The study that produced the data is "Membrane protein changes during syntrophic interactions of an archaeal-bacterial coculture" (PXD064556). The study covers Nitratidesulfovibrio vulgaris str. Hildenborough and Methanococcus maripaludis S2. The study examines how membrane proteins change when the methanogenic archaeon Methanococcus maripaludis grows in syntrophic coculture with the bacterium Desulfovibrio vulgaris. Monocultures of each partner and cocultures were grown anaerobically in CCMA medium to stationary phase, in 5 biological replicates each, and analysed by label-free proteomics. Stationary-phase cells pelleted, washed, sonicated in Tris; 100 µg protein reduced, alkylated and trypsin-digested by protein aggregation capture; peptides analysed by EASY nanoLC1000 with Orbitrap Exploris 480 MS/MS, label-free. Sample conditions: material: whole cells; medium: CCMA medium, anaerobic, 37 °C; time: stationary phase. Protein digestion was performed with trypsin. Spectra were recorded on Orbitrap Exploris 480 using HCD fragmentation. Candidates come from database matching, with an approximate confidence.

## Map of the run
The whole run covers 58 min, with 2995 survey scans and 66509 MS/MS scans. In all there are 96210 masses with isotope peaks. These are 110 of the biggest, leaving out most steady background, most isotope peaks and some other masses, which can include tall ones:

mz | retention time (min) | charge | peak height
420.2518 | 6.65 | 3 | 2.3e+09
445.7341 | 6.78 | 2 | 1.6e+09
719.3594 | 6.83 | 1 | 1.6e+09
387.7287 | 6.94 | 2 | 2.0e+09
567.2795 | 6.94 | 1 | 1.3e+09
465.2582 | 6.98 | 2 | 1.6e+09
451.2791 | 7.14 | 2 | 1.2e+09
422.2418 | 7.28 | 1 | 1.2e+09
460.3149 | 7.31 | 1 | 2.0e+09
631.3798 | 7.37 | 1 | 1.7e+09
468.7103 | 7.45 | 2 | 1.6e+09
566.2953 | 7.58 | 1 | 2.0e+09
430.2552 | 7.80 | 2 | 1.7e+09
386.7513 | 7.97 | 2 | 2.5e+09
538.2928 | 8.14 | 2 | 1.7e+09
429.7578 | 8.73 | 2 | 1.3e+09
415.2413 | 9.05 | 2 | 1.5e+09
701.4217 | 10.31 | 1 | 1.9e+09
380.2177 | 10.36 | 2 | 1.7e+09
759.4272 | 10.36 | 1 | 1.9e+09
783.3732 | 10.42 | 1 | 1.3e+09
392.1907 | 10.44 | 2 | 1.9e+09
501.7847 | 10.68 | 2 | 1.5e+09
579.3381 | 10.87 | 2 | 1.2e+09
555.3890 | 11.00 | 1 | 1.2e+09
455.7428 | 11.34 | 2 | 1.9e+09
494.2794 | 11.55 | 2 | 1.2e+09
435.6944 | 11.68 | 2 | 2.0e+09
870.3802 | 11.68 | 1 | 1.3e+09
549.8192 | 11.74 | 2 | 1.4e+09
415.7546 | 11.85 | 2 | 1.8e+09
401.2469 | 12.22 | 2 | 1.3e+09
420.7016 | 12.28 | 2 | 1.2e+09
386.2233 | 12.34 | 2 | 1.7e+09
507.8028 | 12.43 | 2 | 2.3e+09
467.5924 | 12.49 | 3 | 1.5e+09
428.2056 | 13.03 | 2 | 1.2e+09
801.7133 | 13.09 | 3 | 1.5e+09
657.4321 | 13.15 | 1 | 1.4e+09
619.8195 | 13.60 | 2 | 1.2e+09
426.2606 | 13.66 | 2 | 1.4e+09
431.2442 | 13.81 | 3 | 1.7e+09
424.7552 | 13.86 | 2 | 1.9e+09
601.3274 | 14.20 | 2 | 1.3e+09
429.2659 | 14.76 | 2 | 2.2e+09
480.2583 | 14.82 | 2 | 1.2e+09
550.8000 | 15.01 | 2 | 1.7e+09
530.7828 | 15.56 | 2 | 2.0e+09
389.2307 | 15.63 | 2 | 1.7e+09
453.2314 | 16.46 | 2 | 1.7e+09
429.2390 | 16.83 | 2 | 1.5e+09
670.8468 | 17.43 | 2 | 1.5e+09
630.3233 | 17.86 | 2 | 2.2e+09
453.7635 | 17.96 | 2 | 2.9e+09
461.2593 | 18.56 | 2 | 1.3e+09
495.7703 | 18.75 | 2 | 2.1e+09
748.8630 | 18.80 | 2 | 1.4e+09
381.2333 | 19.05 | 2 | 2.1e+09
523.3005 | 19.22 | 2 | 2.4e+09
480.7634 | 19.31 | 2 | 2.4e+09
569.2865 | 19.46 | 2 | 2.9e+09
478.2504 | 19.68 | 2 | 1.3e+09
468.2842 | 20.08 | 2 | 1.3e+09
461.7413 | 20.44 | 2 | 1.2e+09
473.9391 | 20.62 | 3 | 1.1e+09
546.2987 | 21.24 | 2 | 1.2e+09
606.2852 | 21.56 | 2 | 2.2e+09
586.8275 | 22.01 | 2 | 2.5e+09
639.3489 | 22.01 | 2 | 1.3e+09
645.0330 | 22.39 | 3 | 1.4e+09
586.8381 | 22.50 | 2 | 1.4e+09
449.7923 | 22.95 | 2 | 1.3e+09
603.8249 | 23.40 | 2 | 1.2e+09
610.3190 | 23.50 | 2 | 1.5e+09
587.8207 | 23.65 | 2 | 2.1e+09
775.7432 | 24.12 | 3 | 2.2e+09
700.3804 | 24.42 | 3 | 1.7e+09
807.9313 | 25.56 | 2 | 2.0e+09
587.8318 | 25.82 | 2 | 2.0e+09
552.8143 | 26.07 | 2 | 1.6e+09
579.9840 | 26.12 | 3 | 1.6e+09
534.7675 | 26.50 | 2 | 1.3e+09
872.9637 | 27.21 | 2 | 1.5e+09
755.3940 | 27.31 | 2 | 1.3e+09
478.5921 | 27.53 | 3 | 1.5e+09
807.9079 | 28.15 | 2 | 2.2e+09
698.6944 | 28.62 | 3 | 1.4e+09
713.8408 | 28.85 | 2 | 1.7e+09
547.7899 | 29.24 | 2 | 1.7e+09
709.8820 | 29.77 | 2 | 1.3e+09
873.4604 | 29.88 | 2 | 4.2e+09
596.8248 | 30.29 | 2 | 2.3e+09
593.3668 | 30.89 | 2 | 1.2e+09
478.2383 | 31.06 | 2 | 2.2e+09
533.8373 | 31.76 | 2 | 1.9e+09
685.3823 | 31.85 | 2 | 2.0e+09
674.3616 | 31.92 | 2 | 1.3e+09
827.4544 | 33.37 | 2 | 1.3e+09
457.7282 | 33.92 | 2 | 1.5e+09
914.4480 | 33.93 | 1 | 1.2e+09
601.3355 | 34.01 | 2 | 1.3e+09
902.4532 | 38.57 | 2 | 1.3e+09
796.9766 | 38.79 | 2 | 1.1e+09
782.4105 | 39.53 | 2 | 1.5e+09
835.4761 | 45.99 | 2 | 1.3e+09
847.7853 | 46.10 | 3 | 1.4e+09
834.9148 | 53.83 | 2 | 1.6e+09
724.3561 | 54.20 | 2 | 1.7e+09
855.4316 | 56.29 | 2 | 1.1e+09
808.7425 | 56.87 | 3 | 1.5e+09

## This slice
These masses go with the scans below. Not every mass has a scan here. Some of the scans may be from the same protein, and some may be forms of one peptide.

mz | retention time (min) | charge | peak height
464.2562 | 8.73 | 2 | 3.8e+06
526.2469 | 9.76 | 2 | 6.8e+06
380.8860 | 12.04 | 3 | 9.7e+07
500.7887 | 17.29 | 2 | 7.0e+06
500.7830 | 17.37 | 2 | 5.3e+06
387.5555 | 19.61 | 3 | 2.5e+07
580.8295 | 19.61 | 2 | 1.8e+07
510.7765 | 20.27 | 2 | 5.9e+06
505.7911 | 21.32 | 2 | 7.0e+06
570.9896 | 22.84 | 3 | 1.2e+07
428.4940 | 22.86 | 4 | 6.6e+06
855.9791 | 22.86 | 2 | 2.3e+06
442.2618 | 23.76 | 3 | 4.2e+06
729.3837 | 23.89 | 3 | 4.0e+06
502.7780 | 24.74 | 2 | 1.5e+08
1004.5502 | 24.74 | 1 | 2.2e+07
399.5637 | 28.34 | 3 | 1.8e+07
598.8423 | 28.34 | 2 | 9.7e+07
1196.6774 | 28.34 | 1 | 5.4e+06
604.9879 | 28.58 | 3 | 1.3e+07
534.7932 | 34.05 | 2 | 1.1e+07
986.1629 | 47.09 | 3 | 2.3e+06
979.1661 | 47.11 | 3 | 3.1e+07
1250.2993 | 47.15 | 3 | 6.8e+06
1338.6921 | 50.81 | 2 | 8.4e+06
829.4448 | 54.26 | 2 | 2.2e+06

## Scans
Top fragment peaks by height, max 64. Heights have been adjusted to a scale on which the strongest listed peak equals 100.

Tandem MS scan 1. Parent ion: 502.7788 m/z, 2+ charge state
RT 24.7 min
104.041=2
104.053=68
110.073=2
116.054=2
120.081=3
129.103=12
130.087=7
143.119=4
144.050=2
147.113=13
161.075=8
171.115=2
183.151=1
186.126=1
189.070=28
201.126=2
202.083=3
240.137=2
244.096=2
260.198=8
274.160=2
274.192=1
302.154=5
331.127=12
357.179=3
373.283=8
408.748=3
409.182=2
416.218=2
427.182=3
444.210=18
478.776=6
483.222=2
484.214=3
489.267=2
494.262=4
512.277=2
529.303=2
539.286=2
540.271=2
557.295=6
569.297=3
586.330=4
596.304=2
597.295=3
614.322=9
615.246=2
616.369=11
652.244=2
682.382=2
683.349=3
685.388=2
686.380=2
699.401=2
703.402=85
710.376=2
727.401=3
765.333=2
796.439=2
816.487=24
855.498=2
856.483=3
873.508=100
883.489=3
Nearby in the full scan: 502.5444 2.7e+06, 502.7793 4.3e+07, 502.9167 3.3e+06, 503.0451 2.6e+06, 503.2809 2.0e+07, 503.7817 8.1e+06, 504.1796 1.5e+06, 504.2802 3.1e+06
Top candidate: MGISNELIK (near certain, 99%)
Peak identities:
147.113	y1
260.198	y2
373.283	y3
616.369	y5
703.402	y6
816.487	y7
408.748	y7(2+)
873.508	y8
189.070	b2
302.154	b3
129.103	y1-H2O
130.087	y1-NH3
685.388	y6-H2O
686.380	y6-NH3
855.498	y8-H2O
856.483	y8-NH3
615.246	b6-NH3
161.075	a2
274.160	a3
494.262	parent-NH3(2+)
143.119	internal GI-CO
171.115	internal GI
201.126	internal IS
202.083	internal SN
244.096	internal NE
331.127	internal SNE
357.179	internal NEL
444.210	internal ISNE
104.053	immonium M

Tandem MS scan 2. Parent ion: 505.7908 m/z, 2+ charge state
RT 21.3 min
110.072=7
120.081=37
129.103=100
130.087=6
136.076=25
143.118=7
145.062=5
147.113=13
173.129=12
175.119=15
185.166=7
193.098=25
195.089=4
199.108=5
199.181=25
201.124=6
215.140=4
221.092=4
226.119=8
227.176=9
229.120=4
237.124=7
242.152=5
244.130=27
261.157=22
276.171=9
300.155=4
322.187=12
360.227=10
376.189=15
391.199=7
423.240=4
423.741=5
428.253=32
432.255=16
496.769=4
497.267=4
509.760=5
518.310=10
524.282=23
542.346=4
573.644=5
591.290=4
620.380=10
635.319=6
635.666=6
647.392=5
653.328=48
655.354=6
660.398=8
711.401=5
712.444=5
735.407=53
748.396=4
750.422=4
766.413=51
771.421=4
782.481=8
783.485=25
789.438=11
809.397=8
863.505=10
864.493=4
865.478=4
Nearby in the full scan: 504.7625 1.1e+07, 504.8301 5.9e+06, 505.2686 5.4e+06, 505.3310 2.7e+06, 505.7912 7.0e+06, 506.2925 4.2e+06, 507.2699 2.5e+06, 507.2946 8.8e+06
Top candidate: FKDLFVNK (near certain, 99%)
Peak identities:
147.113	y1
261.157	y2
360.227	y3
620.380	y5
735.407	y6
863.505	y7
432.255	y7(2+)
276.171	b2
391.199	b3
750.422	b6
129.103	y1-H2O
130.087	y1-NH3
244.130	y2-NH3
423.741	y7-NH3(2+)
376.189	internal DLF
120.081	immonium F
Probably mixed in: SGVIETTFR, 2+, precursor 505.27. Ions: b2 145.062, y1 175.119, y2 322.187, y3 423.240, y4 524.282, y5 653.328, y6 766.413, y7 865.478

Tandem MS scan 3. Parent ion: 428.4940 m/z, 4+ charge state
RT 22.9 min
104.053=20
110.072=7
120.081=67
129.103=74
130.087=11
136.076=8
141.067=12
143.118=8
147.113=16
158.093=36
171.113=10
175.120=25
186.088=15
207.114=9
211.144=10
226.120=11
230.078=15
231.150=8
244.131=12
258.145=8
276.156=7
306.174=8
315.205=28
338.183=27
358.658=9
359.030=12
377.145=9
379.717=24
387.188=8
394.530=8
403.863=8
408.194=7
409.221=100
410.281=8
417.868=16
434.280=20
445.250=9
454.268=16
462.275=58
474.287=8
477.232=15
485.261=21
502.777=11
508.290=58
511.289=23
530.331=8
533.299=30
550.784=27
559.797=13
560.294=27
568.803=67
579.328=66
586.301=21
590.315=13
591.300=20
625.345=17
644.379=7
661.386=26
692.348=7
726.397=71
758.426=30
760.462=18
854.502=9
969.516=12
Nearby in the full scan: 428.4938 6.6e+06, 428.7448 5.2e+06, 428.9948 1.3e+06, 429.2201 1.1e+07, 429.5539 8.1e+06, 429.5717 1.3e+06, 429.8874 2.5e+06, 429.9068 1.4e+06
Top candidate: KVSFIDNFVKKEEK (near certain, 99%)
Peak identities:
147.113	y1
276.156	y2
533.299	y4
661.386	y5
760.462	y6
454.268	y7(2+)
511.289	y8(2+)
568.803	y9(2+)
625.345	y10(2+)
315.205	b3
462.275	b4
129.103	y1-H2O
130.087	y1-NH3
258.145	y2-H2O
387.188	y3-H2O
502.777	y8-NH3(2+)
559.797	y9-H2O(2+)
560.294	y9-NH3(2+)
211.144	b2-NH3
445.250	b4-NH3
434.280	a4
377.145	internal DNF
120.081	immonium F
Probably mixed in: NAMDKFAVAYR, 3+, precursor 429.22. Ions: y1 175.120, b2 186.088, y2 338.183, y3 409.221, y4 508.290, y5 579.328, y6 726.397, y8 969.516

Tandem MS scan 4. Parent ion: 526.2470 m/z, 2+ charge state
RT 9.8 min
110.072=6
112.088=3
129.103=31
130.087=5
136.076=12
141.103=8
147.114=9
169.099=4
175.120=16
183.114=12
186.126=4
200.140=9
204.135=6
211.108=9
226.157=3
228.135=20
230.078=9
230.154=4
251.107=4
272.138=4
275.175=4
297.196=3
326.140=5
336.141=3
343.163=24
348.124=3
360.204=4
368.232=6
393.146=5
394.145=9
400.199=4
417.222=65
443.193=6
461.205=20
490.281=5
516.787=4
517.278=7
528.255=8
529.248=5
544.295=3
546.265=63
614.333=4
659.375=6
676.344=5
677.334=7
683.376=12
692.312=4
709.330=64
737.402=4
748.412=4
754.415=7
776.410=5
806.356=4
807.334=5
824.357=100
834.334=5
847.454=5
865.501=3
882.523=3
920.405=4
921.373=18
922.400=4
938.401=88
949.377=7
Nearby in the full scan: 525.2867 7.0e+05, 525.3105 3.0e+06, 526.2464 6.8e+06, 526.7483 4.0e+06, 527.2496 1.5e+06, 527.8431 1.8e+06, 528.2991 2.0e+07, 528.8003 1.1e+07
Top candidate: INDYEGANR (near certain, 99%)
Peak identities:
175.120	y1
360.204	y3
417.222	y4
546.265	y5
709.330	y6
824.357	y7
938.401	y8
228.135	b2
343.163	b3
272.138	y2-NH3
400.199	y4-NH3
528.255	y5-H2O
807.334	y7-NH3
921.373	y8-NH3
211.108	b2-NH3
326.140	b3-NH3
200.140	a2
230.078	internal ND
112.088	immonium R-NH3
136.076	immonium Y

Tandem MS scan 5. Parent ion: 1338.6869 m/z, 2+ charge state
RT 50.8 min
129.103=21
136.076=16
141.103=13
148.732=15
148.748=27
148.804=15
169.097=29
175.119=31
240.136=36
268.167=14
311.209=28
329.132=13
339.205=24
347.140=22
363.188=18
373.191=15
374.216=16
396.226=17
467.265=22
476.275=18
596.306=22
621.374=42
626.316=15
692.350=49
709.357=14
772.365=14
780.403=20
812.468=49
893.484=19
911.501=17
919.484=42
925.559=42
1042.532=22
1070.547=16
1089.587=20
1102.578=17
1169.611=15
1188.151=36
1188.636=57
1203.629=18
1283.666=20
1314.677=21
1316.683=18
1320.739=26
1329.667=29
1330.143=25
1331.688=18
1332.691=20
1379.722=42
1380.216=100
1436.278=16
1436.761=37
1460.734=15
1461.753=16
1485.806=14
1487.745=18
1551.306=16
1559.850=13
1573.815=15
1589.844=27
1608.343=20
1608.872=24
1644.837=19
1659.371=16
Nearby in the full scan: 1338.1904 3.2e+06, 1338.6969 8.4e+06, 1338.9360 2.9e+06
Top candidate: MNTIQTTLQALEQNGINISELDTK selected as M+1 (very likely, 85%)
Peak identities:
363.188	y3
476.275	y4
692.350	y6
919.484	y8
1089.587	y10
1203.629	y11
1331.688	y12
1460.734	y13
1573.815	y14
347.140	b3
129.103	y1-H2O
329.132	b3-H2O
772.365	b7-H2O
1329.667	parent-NH3(2+)
1332.691	y12 isotope

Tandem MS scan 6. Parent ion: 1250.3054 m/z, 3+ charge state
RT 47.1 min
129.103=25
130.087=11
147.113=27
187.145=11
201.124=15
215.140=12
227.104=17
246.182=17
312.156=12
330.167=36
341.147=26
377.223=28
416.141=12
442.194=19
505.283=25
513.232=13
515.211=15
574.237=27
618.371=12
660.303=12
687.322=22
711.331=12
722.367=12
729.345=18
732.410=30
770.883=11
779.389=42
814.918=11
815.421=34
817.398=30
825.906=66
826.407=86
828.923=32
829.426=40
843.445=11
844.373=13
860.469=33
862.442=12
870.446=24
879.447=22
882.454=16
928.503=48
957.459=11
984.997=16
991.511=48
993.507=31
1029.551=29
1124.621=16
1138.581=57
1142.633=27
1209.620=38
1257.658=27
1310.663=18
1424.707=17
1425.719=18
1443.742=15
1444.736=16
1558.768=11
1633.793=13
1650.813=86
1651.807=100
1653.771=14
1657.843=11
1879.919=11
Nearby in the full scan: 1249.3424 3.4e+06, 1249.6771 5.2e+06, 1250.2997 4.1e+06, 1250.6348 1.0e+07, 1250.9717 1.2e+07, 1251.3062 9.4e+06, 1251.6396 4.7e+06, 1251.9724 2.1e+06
Top candidate: ISEEDLKITIDGENVTLDLPENTAFMQNLQMVK (near certain, 99%)
Peak identities:
147.113	y1
246.182	y2
377.223	y3
505.283	y4
618.371	y5
732.410	y6
860.469	y7
991.511	y8
1138.581	y9
1209.620	y10
1310.663	y11
1424.707	y12
1650.813	y14
825.906	y14(2+)
882.454	y15(2+)
201.124	b2
330.167	b3
574.237	b5
687.322	b6
815.421	b7
928.503	b8
1029.551	b9
1142.633	b10
1257.658	b11
722.367	b13(2+)
779.389	b14(2+)
828.923	b15(2+)
879.447	b16(2+)
993.507	b18(2+)
129.103	y1-H2O
130.087	y1-NH3
843.445	y7-NH3
1633.793	y14-NH3
817.398	y14-NH3(2+)
312.156	b3-H2O
1124.621	b10-H2O
1425.719	b13-H2O
770.883	b14-NH3(2+)
870.446	b16-H2O(2+)
984.997	b18-NH3(2+)
187.145	internal IT-CO
215.140	internal IT
227.104	internal PE
341.147	internal PEN
416.141	internal DGEN
442.194	internal PENT
513.232	internal PENTA
660.303	internal PENTAF
826.407	y14(2+) isotope
829.426	b15(2+) isotope
1651.807	y14 isotope

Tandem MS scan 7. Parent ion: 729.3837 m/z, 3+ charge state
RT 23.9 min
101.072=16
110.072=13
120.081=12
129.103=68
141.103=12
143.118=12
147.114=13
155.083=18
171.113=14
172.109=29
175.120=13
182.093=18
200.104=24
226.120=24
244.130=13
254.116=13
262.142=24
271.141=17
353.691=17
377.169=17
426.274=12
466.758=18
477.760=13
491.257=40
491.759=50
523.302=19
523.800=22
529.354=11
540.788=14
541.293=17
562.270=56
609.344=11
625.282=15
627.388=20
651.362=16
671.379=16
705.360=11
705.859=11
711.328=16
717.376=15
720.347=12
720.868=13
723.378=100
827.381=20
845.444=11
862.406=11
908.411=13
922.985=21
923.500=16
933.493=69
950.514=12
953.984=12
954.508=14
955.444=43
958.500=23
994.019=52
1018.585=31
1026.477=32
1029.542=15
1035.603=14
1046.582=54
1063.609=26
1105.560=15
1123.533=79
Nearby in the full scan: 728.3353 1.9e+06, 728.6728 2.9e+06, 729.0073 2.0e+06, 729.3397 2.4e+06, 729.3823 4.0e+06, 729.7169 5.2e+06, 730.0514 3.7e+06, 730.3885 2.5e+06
Top candidate: RLQNHGFQVSTASMPGNVLK selected as M+2 (toss-up, 40%) / RLQNHGFQVSTASMPGN[+0.9840]VLK selected as M+1 (long shot, 20%)
Peak identities (top candidate):
147.114	y1
627.388	y6
845.444	y8
353.691	b6(2+)
491.257	b8(2+)
540.788	b9(2+)
129.103	y1-H2O
705.360	b13-NH3(2+)
953.984	b18-H2O(2+)
101.072	immonium Q
110.072	immonium H
120.081	immonium F
491.759	b8(2+) isotope
541.293	b9(2+) isotope
705.859	b13-NH3(2+) isotope

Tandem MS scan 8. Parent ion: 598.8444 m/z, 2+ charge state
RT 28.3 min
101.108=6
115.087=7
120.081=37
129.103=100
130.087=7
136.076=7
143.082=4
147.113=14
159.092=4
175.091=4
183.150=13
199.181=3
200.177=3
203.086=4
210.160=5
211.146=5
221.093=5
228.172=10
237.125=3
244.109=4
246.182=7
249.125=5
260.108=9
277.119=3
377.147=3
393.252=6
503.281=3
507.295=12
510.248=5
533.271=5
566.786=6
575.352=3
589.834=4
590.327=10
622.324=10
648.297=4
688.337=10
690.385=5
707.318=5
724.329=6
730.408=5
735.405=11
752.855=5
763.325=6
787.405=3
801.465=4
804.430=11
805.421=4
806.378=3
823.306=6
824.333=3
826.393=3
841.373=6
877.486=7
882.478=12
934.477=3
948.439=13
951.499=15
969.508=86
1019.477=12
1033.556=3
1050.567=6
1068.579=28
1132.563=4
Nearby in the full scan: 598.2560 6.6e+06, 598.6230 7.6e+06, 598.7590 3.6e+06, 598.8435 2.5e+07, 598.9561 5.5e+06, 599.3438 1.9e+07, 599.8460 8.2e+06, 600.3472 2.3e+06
Top candidate: KVSFIDNFVK (near certain, 99%)
Peak identities:
147.113	y1
246.182	y2
393.252	y3
507.295	y4
622.324	y5
735.405	y6
882.478	y7
969.508	y8
1068.579	y9
228.172	b2
575.352	b5
690.385	b6
804.430	b7
951.499	b8
1050.567	b9
129.103	y1-H2O
130.087	y1-NH3
210.160	b2-H2O
211.146	b2-NH3
787.405	b7-NH3
934.477	b8-NH3
101.108	a1
200.177	a2
589.834	parent-H2O(2+)
590.327	parent-NH3(2+)
377.147	internal DNF
120.081	immonium F
Probably mixed in: AAFEGWLAGKDDAEASR, 3+, precursor 598.62. Ions: b2 143.082, y5 533.271, y6 648.297, y7 763.325, y9 948.439, y10 1019.477, y11 1132.563

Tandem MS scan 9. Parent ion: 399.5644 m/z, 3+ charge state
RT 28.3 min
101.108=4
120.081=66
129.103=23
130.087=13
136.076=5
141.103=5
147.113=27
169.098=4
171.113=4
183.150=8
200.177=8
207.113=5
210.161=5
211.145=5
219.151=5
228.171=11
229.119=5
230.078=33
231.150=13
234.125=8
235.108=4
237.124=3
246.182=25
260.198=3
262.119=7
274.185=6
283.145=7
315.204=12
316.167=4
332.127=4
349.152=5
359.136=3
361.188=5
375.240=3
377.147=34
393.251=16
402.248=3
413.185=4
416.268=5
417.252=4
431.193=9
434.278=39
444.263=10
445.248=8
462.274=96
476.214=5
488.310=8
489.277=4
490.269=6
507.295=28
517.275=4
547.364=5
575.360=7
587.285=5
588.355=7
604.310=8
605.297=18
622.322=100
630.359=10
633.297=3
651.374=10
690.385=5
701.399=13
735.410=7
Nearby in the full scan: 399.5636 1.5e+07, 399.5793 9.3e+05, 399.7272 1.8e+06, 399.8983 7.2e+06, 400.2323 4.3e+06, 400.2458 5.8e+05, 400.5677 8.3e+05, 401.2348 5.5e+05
Same neutral mass as scan 8, at another charge and at about the same time. Shared peaks include that scan's b5, b6, y1, y2, y3, y4, y5 and y6.
Top candidate: KVSFIDNFVK (near certain, 99%)
Peak identities:
147.113	y1
246.182	y2
393.251	y3
507.295	y4
622.322	y5
735.410	y6
228.171	b2
315.204	b3
462.274	b4
575.360	b5
690.385	b6
129.103	y1-H2O
130.087	y1-NH3
375.240	y3-H2O
490.269	y4-NH3
604.310	y5-H2O
605.297	y5-NH3
210.161	b2-H2O
211.145	b2-NH3
444.263	b4-H2O
445.248	b4-NH3
517.275	b9-NH3(2+)
101.108	a1
200.177	a2
434.278	a4
547.364	a5
207.113	internal SF-CO
229.119	internal ID
230.078	internal DN
234.125	internal NF-CO
235.108	internal SF
262.119	internal NF
361.188	internal NFV
377.147	internal DNF
476.214	internal DNFV
120.081	immonium F

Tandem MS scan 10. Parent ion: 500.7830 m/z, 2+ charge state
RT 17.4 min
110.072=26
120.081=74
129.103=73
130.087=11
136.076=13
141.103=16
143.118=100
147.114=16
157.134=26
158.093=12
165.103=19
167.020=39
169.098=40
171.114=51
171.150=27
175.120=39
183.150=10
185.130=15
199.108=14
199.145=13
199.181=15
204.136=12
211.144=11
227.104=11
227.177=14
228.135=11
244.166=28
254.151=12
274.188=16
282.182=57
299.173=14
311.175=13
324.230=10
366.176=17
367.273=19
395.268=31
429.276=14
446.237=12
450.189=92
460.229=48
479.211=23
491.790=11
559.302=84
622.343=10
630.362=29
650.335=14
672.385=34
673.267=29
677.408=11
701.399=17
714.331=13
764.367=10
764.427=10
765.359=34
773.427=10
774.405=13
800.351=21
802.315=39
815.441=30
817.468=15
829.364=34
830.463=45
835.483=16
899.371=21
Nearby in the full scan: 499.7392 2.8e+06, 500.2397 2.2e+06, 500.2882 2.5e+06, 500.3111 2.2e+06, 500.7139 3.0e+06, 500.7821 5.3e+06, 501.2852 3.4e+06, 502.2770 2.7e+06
Top candidate: GIGTIVGNGGR (near certain, 99%)
Peak identities:
175.120	y1
460.229	y5
559.302	y6
672.385	y7
773.427	y8
830.463	y9
171.114	b2
228.135	b3
158.093	y1-NH3
311.175	b4-H2O
143.118	a2

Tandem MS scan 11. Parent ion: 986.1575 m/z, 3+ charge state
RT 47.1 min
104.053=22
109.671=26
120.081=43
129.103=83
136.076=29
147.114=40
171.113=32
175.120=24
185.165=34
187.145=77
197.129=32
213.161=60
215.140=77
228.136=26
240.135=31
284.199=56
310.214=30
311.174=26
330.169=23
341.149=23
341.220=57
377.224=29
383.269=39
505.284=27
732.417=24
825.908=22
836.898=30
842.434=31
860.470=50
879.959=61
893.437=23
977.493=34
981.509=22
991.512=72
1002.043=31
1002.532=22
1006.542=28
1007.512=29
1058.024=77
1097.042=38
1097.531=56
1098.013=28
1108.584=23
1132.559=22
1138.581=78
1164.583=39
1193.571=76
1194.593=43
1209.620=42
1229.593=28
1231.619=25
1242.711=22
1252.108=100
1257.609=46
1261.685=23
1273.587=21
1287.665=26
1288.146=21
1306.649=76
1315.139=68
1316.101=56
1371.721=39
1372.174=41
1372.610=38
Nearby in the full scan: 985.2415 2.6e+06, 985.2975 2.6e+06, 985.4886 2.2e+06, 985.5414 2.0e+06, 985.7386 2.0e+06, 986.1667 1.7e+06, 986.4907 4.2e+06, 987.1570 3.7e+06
Against scan 6, the neutral mass is about 792.44 Da lighter. Shared peaks include scan 6's y3, y4, y6, y7, y8, y9, y10 and y14(2+).
Top candidate: ITIDGENVTLDLPENTAFMQNLQMVK plus a sodium ion in place of a proton (+21.982 Da), site not determined (very likely, 90%)
Peak identities:
147.114	y1
377.224	y3
505.284	y4
732.417	y6
860.470	y7
991.512	y8
1138.581	y9
1209.620	y10
825.908	y14(2+)
1058.024	y18(2+)
1164.583	y20(2+)
1257.609	y22(2+)
215.140	b2
842.434	b8
1193.571	b11
1306.649	b12
129.103	y1-H2O
197.129	b2-H2O
310.214	b3-H2O
187.145	a2
228.136	internal NL
330.169	internal TID
341.149	internal PEN
104.053	immonium M
120.081	immonium F

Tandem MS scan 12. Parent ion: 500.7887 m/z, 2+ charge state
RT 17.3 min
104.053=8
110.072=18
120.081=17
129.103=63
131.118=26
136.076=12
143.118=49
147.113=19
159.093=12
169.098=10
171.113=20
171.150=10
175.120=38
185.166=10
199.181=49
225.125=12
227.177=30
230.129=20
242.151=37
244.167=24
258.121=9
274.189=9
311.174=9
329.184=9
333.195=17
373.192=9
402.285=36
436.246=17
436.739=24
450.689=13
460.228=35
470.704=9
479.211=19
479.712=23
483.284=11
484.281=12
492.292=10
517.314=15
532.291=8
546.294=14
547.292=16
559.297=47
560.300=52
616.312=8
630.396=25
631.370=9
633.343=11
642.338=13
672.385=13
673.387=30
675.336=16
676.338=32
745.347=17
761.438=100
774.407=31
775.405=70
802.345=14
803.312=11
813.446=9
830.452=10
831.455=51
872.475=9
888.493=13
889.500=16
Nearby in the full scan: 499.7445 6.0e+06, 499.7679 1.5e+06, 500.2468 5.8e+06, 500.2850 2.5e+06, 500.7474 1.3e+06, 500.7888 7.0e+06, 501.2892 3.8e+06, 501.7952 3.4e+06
The same precursor as scan 10 and at about the same time. Recurring here: scan 10's b2, y1, y5, y6, y7 and y9.
Top candidate: GIGTIVGNGGR (very likely, 90%)
Peak identities:
175.120	y1
460.228	y5
559.297	y6
672.385	y7
830.452	y9
171.113	b2
329.184	b4
311.174	b4-H2O
143.118	a2

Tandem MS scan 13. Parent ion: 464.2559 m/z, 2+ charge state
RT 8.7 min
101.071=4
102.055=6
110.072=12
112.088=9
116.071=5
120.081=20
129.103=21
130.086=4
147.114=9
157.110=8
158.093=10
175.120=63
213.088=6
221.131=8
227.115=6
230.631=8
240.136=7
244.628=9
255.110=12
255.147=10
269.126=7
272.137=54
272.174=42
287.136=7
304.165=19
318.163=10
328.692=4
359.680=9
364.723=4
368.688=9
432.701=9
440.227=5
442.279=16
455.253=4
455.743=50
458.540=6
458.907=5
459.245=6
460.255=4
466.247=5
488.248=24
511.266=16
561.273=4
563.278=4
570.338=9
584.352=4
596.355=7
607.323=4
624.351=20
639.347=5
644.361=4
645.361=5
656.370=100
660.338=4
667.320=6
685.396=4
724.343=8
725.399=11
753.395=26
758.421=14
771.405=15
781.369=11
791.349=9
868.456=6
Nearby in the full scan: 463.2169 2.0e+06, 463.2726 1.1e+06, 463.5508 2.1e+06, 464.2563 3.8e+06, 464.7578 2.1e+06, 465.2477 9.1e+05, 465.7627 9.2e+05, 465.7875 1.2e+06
Top candidate: RDPAALER (near certain, 99%)
Peak identities:
175.120	y1
304.165	y2
656.370	y6
328.692	y6(2+)
771.405	y7
272.137	b2
440.227	b4
511.266	b5
624.351	b6
753.395	b7
157.110	y1-H2O
158.093	y1-NH3
287.136	y2-NH3
639.347	y6-NH3
255.110	b2-NH3
607.323	b6-NH3
368.688	b7-NH3(2+)
596.355	a6
725.399	a7
455.253	parent-H2O(2+)
455.743	parent-NH3(2+)
213.088	internal DP
240.136	internal PAA
102.055	immonium E
112.088	immonium R-NH3
Probably mixed in: HRGHFTSQGIPR, 3+, precursor 464.92. Ions: y2 272.174, y4 442.279, b4 488.248, y5 570.338, y7 758.421

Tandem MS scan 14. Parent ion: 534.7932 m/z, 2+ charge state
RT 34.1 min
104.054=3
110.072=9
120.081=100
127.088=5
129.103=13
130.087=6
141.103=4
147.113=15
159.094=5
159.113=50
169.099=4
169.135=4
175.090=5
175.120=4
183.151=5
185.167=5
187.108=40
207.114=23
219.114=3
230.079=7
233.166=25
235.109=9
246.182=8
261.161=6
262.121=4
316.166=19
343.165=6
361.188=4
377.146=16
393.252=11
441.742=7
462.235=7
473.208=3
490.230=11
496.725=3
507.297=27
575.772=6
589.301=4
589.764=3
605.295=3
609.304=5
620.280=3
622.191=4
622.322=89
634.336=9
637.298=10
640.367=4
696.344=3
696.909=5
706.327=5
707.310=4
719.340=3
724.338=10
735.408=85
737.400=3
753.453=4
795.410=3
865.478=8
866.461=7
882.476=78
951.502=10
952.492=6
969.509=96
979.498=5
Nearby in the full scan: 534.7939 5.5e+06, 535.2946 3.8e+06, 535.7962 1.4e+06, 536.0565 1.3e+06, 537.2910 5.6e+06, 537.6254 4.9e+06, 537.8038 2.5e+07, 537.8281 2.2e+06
Compared with scan 9, the neutral mass is about 128.10 Da lighter. The peaks in common include that scan's y1, y2, y3, y4, y5 and y6. Moved by the same mass: that scan's b3 to 187.108 (b2 here).
Top candidate: VSFIDNFVK (near certain, 99%)
Peak identities:
147.113	y1
246.182	y2
393.252	y3
507.297	y4
622.322	y5
735.408	y6
882.476	y7
441.742	y7(2+)
969.509	y8
187.108	b2
129.103	y1-H2O
130.087	y1-NH3
605.295	y5-NH3
951.502	y8-H2O
169.099	b2-H2O
316.166	b3-H2O
159.113	a2
207.114	internal SF-CO
230.079	internal DN
233.166	internal FI-CO
235.109	internal SF
261.161	internal FI
262.121	internal NF
343.165	internal IDN
361.188	internal NFV
377.146	internal DNF
490.230	internal FIDN
120.081	immonium F

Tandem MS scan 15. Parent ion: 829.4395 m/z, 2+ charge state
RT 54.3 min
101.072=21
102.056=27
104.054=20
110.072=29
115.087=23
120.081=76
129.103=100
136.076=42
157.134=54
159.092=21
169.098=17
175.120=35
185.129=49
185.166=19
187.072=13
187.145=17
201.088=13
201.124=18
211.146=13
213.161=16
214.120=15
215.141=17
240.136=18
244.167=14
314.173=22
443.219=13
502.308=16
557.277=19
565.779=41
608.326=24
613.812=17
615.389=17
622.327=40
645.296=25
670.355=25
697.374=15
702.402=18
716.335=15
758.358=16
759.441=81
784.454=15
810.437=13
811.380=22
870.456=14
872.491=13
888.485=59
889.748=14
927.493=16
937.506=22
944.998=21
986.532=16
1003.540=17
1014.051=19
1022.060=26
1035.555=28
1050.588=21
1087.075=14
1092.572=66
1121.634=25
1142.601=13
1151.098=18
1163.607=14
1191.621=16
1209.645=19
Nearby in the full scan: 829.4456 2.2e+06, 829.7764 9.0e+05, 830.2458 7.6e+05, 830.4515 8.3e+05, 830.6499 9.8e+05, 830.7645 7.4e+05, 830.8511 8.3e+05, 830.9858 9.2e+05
Top candidate: no confident match
Part of the spectrum fits: AIEEPLRQIASNAGFEGSIVVER, 3+, precursor 829.11. Ions: y1 175.120, b2 185.129, b3 314.173, y7 759.441, b8 937.506, b9 1050.588, y10 1092.572, b10 1121.634, y11 1163.607

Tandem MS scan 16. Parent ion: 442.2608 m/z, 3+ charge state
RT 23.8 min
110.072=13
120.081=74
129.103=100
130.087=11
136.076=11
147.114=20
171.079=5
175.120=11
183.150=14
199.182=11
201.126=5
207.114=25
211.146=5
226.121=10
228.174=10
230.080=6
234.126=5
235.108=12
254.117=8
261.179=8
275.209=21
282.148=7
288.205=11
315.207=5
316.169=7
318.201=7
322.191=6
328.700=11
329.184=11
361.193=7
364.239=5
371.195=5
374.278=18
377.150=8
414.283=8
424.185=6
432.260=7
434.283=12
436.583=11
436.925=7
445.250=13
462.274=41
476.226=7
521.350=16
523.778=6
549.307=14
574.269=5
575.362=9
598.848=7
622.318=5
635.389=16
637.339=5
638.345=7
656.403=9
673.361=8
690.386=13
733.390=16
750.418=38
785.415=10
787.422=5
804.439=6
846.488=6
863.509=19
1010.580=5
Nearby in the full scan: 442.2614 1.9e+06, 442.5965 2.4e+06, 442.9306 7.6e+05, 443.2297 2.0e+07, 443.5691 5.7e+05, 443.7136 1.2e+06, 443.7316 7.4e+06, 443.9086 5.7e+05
Compared with scan 8, this peptide measures about 128.09 Da heavier. Recurring here: that scan's b2, b5, b6, b7 and y1. Moved by the same mass: that scan's y2 to 374.278 (y3 here), y3 to 521.350 (y4 here), y4 to 635.389 (y5 here), y5 to 750.418 (y6 here), y6 to 863.509 (y7 here).
Top candidate: KVSFIDNFVKK (near certain, 99%)
Peak identities:
147.114	y1
275.209	y2
374.278	y3
521.350	y4
261.179	y4(2+)
635.389	y5
318.201	y5(2+)
750.418	y6
863.509	y7
432.260	y7(2+)
1010.580	y8
549.307	y9(2+)
598.848	y10(2+)
228.174	b2
315.207	b3
462.274	b4
575.362	b5
690.386	b6
804.439	b7
129.103	y1-H2O
130.087	y1-NH3
733.390	y6-NH3
846.488	y7-NH3
211.146	b2-NH3
445.250	b4-NH3
673.361	b6-NH3
434.283	a4
436.583	parent-NH3(3+)
207.114	internal SF-CO
230.080	internal DN
235.108	internal SF
361.193	internal NFV
377.150	internal DNF
120.081	immonium F

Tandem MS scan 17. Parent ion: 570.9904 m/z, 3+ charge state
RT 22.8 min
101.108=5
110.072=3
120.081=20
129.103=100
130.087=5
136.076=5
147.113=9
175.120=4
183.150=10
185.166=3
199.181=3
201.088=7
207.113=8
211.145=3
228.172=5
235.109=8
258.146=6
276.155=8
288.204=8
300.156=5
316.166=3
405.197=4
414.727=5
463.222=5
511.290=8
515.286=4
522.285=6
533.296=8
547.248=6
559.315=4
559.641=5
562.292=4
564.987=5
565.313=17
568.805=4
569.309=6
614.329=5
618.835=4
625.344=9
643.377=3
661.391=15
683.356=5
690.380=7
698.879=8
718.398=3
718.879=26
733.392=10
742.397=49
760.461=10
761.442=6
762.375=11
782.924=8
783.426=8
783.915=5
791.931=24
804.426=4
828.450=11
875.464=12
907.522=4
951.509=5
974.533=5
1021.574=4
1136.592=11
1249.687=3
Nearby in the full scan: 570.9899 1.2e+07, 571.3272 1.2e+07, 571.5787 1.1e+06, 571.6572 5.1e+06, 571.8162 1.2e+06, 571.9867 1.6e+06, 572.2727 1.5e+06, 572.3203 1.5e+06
The same neutral mass as scan 3, at another charge and at about the same time. Recurring here: that scan's y1, y2, y4, y5, y6, y8(2+), y9(2+) and y10(2+).
Top candidate: KVSFIDNFVKKEEK (near certain, 99%)
Peak identities:
147.113	y1
276.155	y2
405.197	y3
533.296	y4
661.391	y5
760.461	y6
907.522	y7
1021.574	y8
511.290	y8(2+)
1136.592	y9
568.805	y9(2+)
1249.687	y10
625.344	y10(2+)
698.879	y11(2+)
742.397	y12(2+)
791.931	y13(2+)
228.172	b2
690.380	b6
804.426	b7
951.509	b8
718.398	b12(2+)
782.924	b13(2+)
129.103	y1-H2O
130.087	y1-NH3
258.146	y2-H2O
515.286	y4-H2O
643.377	y5-H2O
733.392	y12-H2O(2+)
783.426	y13-NH3(2+)
211.145	b2-NH3
101.108	a1
564.987	parent-H2O(3+)
565.313	parent-NH3(3+)
207.113	internal SF-CO
235.109	internal SF
463.222	internal SFID
120.081	immonium F

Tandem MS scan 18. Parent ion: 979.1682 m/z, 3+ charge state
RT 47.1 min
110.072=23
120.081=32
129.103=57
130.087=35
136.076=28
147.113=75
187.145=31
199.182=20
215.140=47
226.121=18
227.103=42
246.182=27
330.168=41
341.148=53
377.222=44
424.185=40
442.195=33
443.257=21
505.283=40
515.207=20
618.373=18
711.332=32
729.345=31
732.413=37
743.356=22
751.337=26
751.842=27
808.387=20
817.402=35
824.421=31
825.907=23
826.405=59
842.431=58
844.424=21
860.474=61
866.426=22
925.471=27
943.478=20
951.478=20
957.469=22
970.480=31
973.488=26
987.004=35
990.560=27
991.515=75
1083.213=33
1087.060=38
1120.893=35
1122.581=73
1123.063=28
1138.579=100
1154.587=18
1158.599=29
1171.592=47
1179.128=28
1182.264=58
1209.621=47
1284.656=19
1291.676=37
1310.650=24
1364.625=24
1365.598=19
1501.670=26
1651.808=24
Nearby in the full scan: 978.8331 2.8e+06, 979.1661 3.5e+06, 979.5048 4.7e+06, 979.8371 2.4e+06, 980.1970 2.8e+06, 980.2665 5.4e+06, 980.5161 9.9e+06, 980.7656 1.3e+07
Top candidate: ITIDGENVTLDLPENTAFMQNLQMVK selected as M+1 (very likely, 90%) / ITIDGENVTLDLPEN[+0.9840]TAFMQNLQMVK (long shot, 10%)
Peak identities (top candidate):
147.113	y1
246.182	y2
377.222	y3
505.283	y4
618.373	y5
732.413	y6
860.474	y7
991.515	y8
1138.579	y9
1209.621	y10
1310.650	y11
825.907	y14(2+)
215.140	b2
443.257	b4
743.356	b7
842.431	b8
943.478	b9
1171.592	b11
129.103	y1-H2O
130.087	y1-NH3
817.402	y14-NH3(2+)
824.421	b8-H2O
925.471	b9-H2O
187.145	a2
227.103	internal PE
330.168	internal TID
341.148	internal PEN
442.195	internal PENT
120.081	immonium F
826.405	y14(2+) isotope

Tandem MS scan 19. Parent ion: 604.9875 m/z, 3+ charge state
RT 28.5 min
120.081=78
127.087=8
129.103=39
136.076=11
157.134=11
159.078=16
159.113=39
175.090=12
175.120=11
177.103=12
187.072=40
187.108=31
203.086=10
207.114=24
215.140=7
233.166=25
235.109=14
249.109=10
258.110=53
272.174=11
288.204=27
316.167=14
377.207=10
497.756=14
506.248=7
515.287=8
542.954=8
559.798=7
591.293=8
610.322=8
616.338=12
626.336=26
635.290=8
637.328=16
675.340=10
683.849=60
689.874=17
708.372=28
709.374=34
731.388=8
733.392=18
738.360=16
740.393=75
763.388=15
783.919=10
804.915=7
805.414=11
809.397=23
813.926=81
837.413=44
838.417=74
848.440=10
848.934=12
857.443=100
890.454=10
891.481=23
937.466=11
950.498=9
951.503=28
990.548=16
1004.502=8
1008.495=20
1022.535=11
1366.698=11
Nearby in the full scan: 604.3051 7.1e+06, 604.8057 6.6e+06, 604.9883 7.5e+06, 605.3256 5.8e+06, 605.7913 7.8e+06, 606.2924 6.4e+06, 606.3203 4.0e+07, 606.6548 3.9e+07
Relative to scan 14, this peptide measures about 744.37 Da heavier. Shared peaks include scan 14's b2. Shifted by that mass, divided by the ion's charge: that scan's y1 to 891.481 (y7 here), y2 to 990.548 (y8 here), y5 to 1366.698 (y11 here), y7(2+) to 813.926 (y13(2+) here).
Top candidate: VSFIDNFVKKEEKTE (near certain, 99%)
Peak identities:
249.109	y2
377.207	y3
506.248	y4
635.290	y5
763.388	y6
891.481	y7
990.548	y8
626.336	y10(2+)
1366.698	y11
683.849	y11(2+)
740.393	y12(2+)
813.926	y13(2+)
542.954	y13(3+)
857.443	y14(2+)
187.108	b2
675.340	y11-NH3(2+)
731.388	y12-H2O(2+)
804.915	y13-H2O(2+)
805.414	y13-NH3(2+)
848.440	y14-H2O(2+)
848.934	y14-NH3(2+)
316.167	b3-H2O
159.113	a2
207.114	internal SF-CO
235.109	internal SF
515.287	internal KKEE
120.081	immonium F
Probably mixed in: DAAIEAYADLR, 2+, precursor 604.30. Ions: y1 175.120, b2 187.072, b3 258.110, y2 288.204, y6 708.372, y7 837.413, y8 950.498

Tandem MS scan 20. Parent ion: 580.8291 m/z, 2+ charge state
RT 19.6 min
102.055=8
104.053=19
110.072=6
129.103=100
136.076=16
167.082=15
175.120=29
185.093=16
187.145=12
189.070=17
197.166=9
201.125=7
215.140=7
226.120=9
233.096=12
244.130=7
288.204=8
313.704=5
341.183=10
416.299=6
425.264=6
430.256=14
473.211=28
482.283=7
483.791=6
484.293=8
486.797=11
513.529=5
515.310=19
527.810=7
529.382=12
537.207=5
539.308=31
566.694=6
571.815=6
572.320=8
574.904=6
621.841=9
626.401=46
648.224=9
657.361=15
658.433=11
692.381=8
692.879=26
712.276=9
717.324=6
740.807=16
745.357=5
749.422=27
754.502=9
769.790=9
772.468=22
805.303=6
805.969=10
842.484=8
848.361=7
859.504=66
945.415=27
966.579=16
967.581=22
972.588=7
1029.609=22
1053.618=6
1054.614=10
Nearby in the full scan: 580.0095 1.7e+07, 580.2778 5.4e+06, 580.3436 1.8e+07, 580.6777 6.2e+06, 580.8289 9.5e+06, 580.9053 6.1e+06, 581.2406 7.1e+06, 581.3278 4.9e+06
Relative to scan 1, the neutral mass is about 156.10 Da heavier. The peaks in common include that scan's b2. Shifted by that mass: scan 1's y2 to 416.299 (y3 here), y3 to 529.382 (y4 here), y5 to 772.468 (y6 here), y6 to 859.504 (y7 here), y7 to 972.588 (y8 here).
Top candidate: MGISNELIKR (near certain, 99%)
Peak identities:
175.120	y1
416.299	y3
529.382	y4
658.433	y5
772.468	y6
859.504	y7
430.256	y7(2+)
972.588	y8
486.797	y8(2+)
1029.609	y9
515.310	y9(2+)
189.070	b2
745.357	b7
842.484	y7-NH3
572.320	parent-NH3(2+)
102.055	immonium E
104.053	immonium M

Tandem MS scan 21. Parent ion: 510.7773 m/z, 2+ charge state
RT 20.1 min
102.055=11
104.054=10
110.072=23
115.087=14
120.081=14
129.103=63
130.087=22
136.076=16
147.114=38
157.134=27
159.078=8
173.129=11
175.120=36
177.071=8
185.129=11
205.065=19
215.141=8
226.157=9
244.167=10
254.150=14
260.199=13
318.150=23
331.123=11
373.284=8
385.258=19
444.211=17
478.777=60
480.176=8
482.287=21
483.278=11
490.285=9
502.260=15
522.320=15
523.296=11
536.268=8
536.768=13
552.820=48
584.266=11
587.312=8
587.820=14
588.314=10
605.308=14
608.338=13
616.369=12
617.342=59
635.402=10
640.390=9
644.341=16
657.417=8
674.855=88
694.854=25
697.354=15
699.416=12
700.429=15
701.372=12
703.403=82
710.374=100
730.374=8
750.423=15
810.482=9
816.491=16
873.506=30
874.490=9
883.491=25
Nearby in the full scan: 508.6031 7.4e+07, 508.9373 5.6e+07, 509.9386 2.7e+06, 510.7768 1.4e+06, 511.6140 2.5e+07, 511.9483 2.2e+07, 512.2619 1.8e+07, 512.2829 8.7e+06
Against scan 1, this peptide measures about 16.00 Da heavier. Shared peaks include scan 1's y1, y2, y3, y5, y6, y7 and y8. Shifted by that mass: scan 1's b2 to 205.065, b3 to 318.150.
Top candidate: M[+15.9949]GISNELIK (near certain, 99%)
Peak identities:
147.114	y1
260.199	y2
373.284	y3
616.369	y5
703.403	y6
816.491	y7
873.506	y8
205.065	b2
318.150	b3
129.103	y1-H2O
130.087	y1-NH3
254.150	b3-CH4SO
697.354	b7-CH4SO
177.071	a2
478.777	parent-CH4SO(2+)
502.260	parent-NH3(2+)
444.211	internal ISNE
102.055	immonium E
104.054	immonium M

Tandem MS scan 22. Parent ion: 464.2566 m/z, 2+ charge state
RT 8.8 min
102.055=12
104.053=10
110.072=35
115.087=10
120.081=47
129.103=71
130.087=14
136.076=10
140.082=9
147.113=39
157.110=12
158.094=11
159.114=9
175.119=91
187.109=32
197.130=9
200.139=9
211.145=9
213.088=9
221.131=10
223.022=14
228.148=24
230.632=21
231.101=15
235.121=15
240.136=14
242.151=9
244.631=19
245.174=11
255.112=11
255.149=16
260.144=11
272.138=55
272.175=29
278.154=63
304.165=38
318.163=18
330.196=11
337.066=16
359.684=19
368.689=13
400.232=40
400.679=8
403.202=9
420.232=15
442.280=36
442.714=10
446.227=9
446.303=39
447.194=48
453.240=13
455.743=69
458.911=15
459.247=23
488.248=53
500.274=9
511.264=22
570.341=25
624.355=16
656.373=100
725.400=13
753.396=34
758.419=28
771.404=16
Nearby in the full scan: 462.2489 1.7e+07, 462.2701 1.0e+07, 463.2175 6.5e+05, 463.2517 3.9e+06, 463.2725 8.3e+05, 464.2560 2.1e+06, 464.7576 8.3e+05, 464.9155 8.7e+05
Same precursor as scan 13 and at about the same time. Recurring here: scan 13's b2, b5, b6, b7, y1, y2, y6 and y7.
Top candidate: RDPAALER (near certain, 98%)
Peak identities:
175.119	y1
304.165	y2
656.373	y6
771.404	y7
272.138	b2
511.264	b5
624.355	b6
753.396	b7
157.110	y1-H2O
158.094	y1-NH3
255.112	b2-NH3
368.689	b7-NH3(2+)
725.400	a7
455.743	parent-NH3(2+)
240.136	internal PAA
102.055	immonium E
Probably mixed in: HRGHFTSQGIPR, 3+, precursor 464.92. Ions: y2 272.175, y4 442.280, b4 488.248, y5 570.341, y7 758.419

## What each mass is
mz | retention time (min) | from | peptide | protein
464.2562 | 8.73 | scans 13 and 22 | RDPAALER | Alcohol dehydrogenase, iron-containing (Q729F5)
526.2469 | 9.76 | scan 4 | INDYEGANR | Alcohol dehydrogenase, iron-containing (Q729F5)
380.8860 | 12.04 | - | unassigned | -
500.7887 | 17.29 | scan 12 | GIGTIVGNGGR | Alcohol dehydrogenase, iron-containing (Q729F5)
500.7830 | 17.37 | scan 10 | GIGTIVGNGGR | Alcohol dehydrogenase, iron-containing (Q729F5)
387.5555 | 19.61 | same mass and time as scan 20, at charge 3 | MGISNELIKR | slyD
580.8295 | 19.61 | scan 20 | MGISNELIKR | slyD
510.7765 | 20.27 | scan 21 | M[+15.9949]GISNELIK | slyD
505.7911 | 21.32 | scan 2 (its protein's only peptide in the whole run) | FKDLFVNK | Cell wall-binding protein (Q6LZD7) (rests on one peptide)
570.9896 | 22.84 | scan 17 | KVSFIDNFVKKEEK | slyD
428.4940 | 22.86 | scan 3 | KVSFIDNFVKKEEK | slyD
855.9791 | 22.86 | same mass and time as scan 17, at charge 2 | KVSFIDNFVKKEEK | slyD
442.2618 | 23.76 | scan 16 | KVSFIDNFVKK | slyD
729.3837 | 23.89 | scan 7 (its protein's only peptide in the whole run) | RLQNHGFQVSTASMPGNVLK selected as M+2 (only a guess) | Cell wall-binding protein (Q6LZD7), if the peptide is right (rests on one peptide)
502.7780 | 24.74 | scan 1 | MGISNELIK | slyD
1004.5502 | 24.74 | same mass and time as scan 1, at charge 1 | MGISNELIK | slyD
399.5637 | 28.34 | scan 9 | KVSFIDNFVK | slyD
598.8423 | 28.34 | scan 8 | KVSFIDNFVK | slyD
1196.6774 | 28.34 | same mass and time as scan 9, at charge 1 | KVSFIDNFVK | slyD
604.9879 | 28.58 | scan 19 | VSFIDNFVKKEEKTE | slyD
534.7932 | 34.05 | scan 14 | VSFIDNFVK | slyD
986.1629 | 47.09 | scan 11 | ITIDGENVTLDLPENTAFMQNLQMVK with a sodium ion in place of a proton (+21.982 Da); the site is not settled | slyD
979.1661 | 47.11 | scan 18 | ITIDGENVTLDLPENTAFMQNLQMVK selected as M+1 | slyD
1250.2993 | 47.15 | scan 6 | ISEEDLKITIDGENVTLDLPENTAFMQNLQMVK | slyD
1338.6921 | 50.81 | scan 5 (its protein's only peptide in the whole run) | MNTIQTTLQALEQNGINISELDTK selected as M+1 | Cell wall-binding protein (Q6LZD7) (rests on one peptide)
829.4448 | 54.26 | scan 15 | unassigned | -

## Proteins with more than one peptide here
- Scans 1, 3, 6, 8, 9, 11, 14, 16, 17, 18, 19, 20 and 21: 9 peptides of peptidylprolyl isomerase (slyD, Q6LZQ2, Methanococcus maripaludis). These scans cover residues 166-208 and 213-228 of its 228 residues.
- Scans 2 and 5: 2 peptides of Cell wall-binding protein (MMP0692, Q6LZD7, Methanococcus maripaludis). These scans cover residues 115-122 and 208-231 of its 319 residues. Scan 7 may belong here too.
- Scans 4, 10, 12, 13 and 22: 3 peptides of Alcohol dehydrogenase, iron-containing (DVU_2396, Q729F5, Nitratidesulfovibrio vulgaris). These scans cover residues 105-124 and 233-240 of its 380 residues.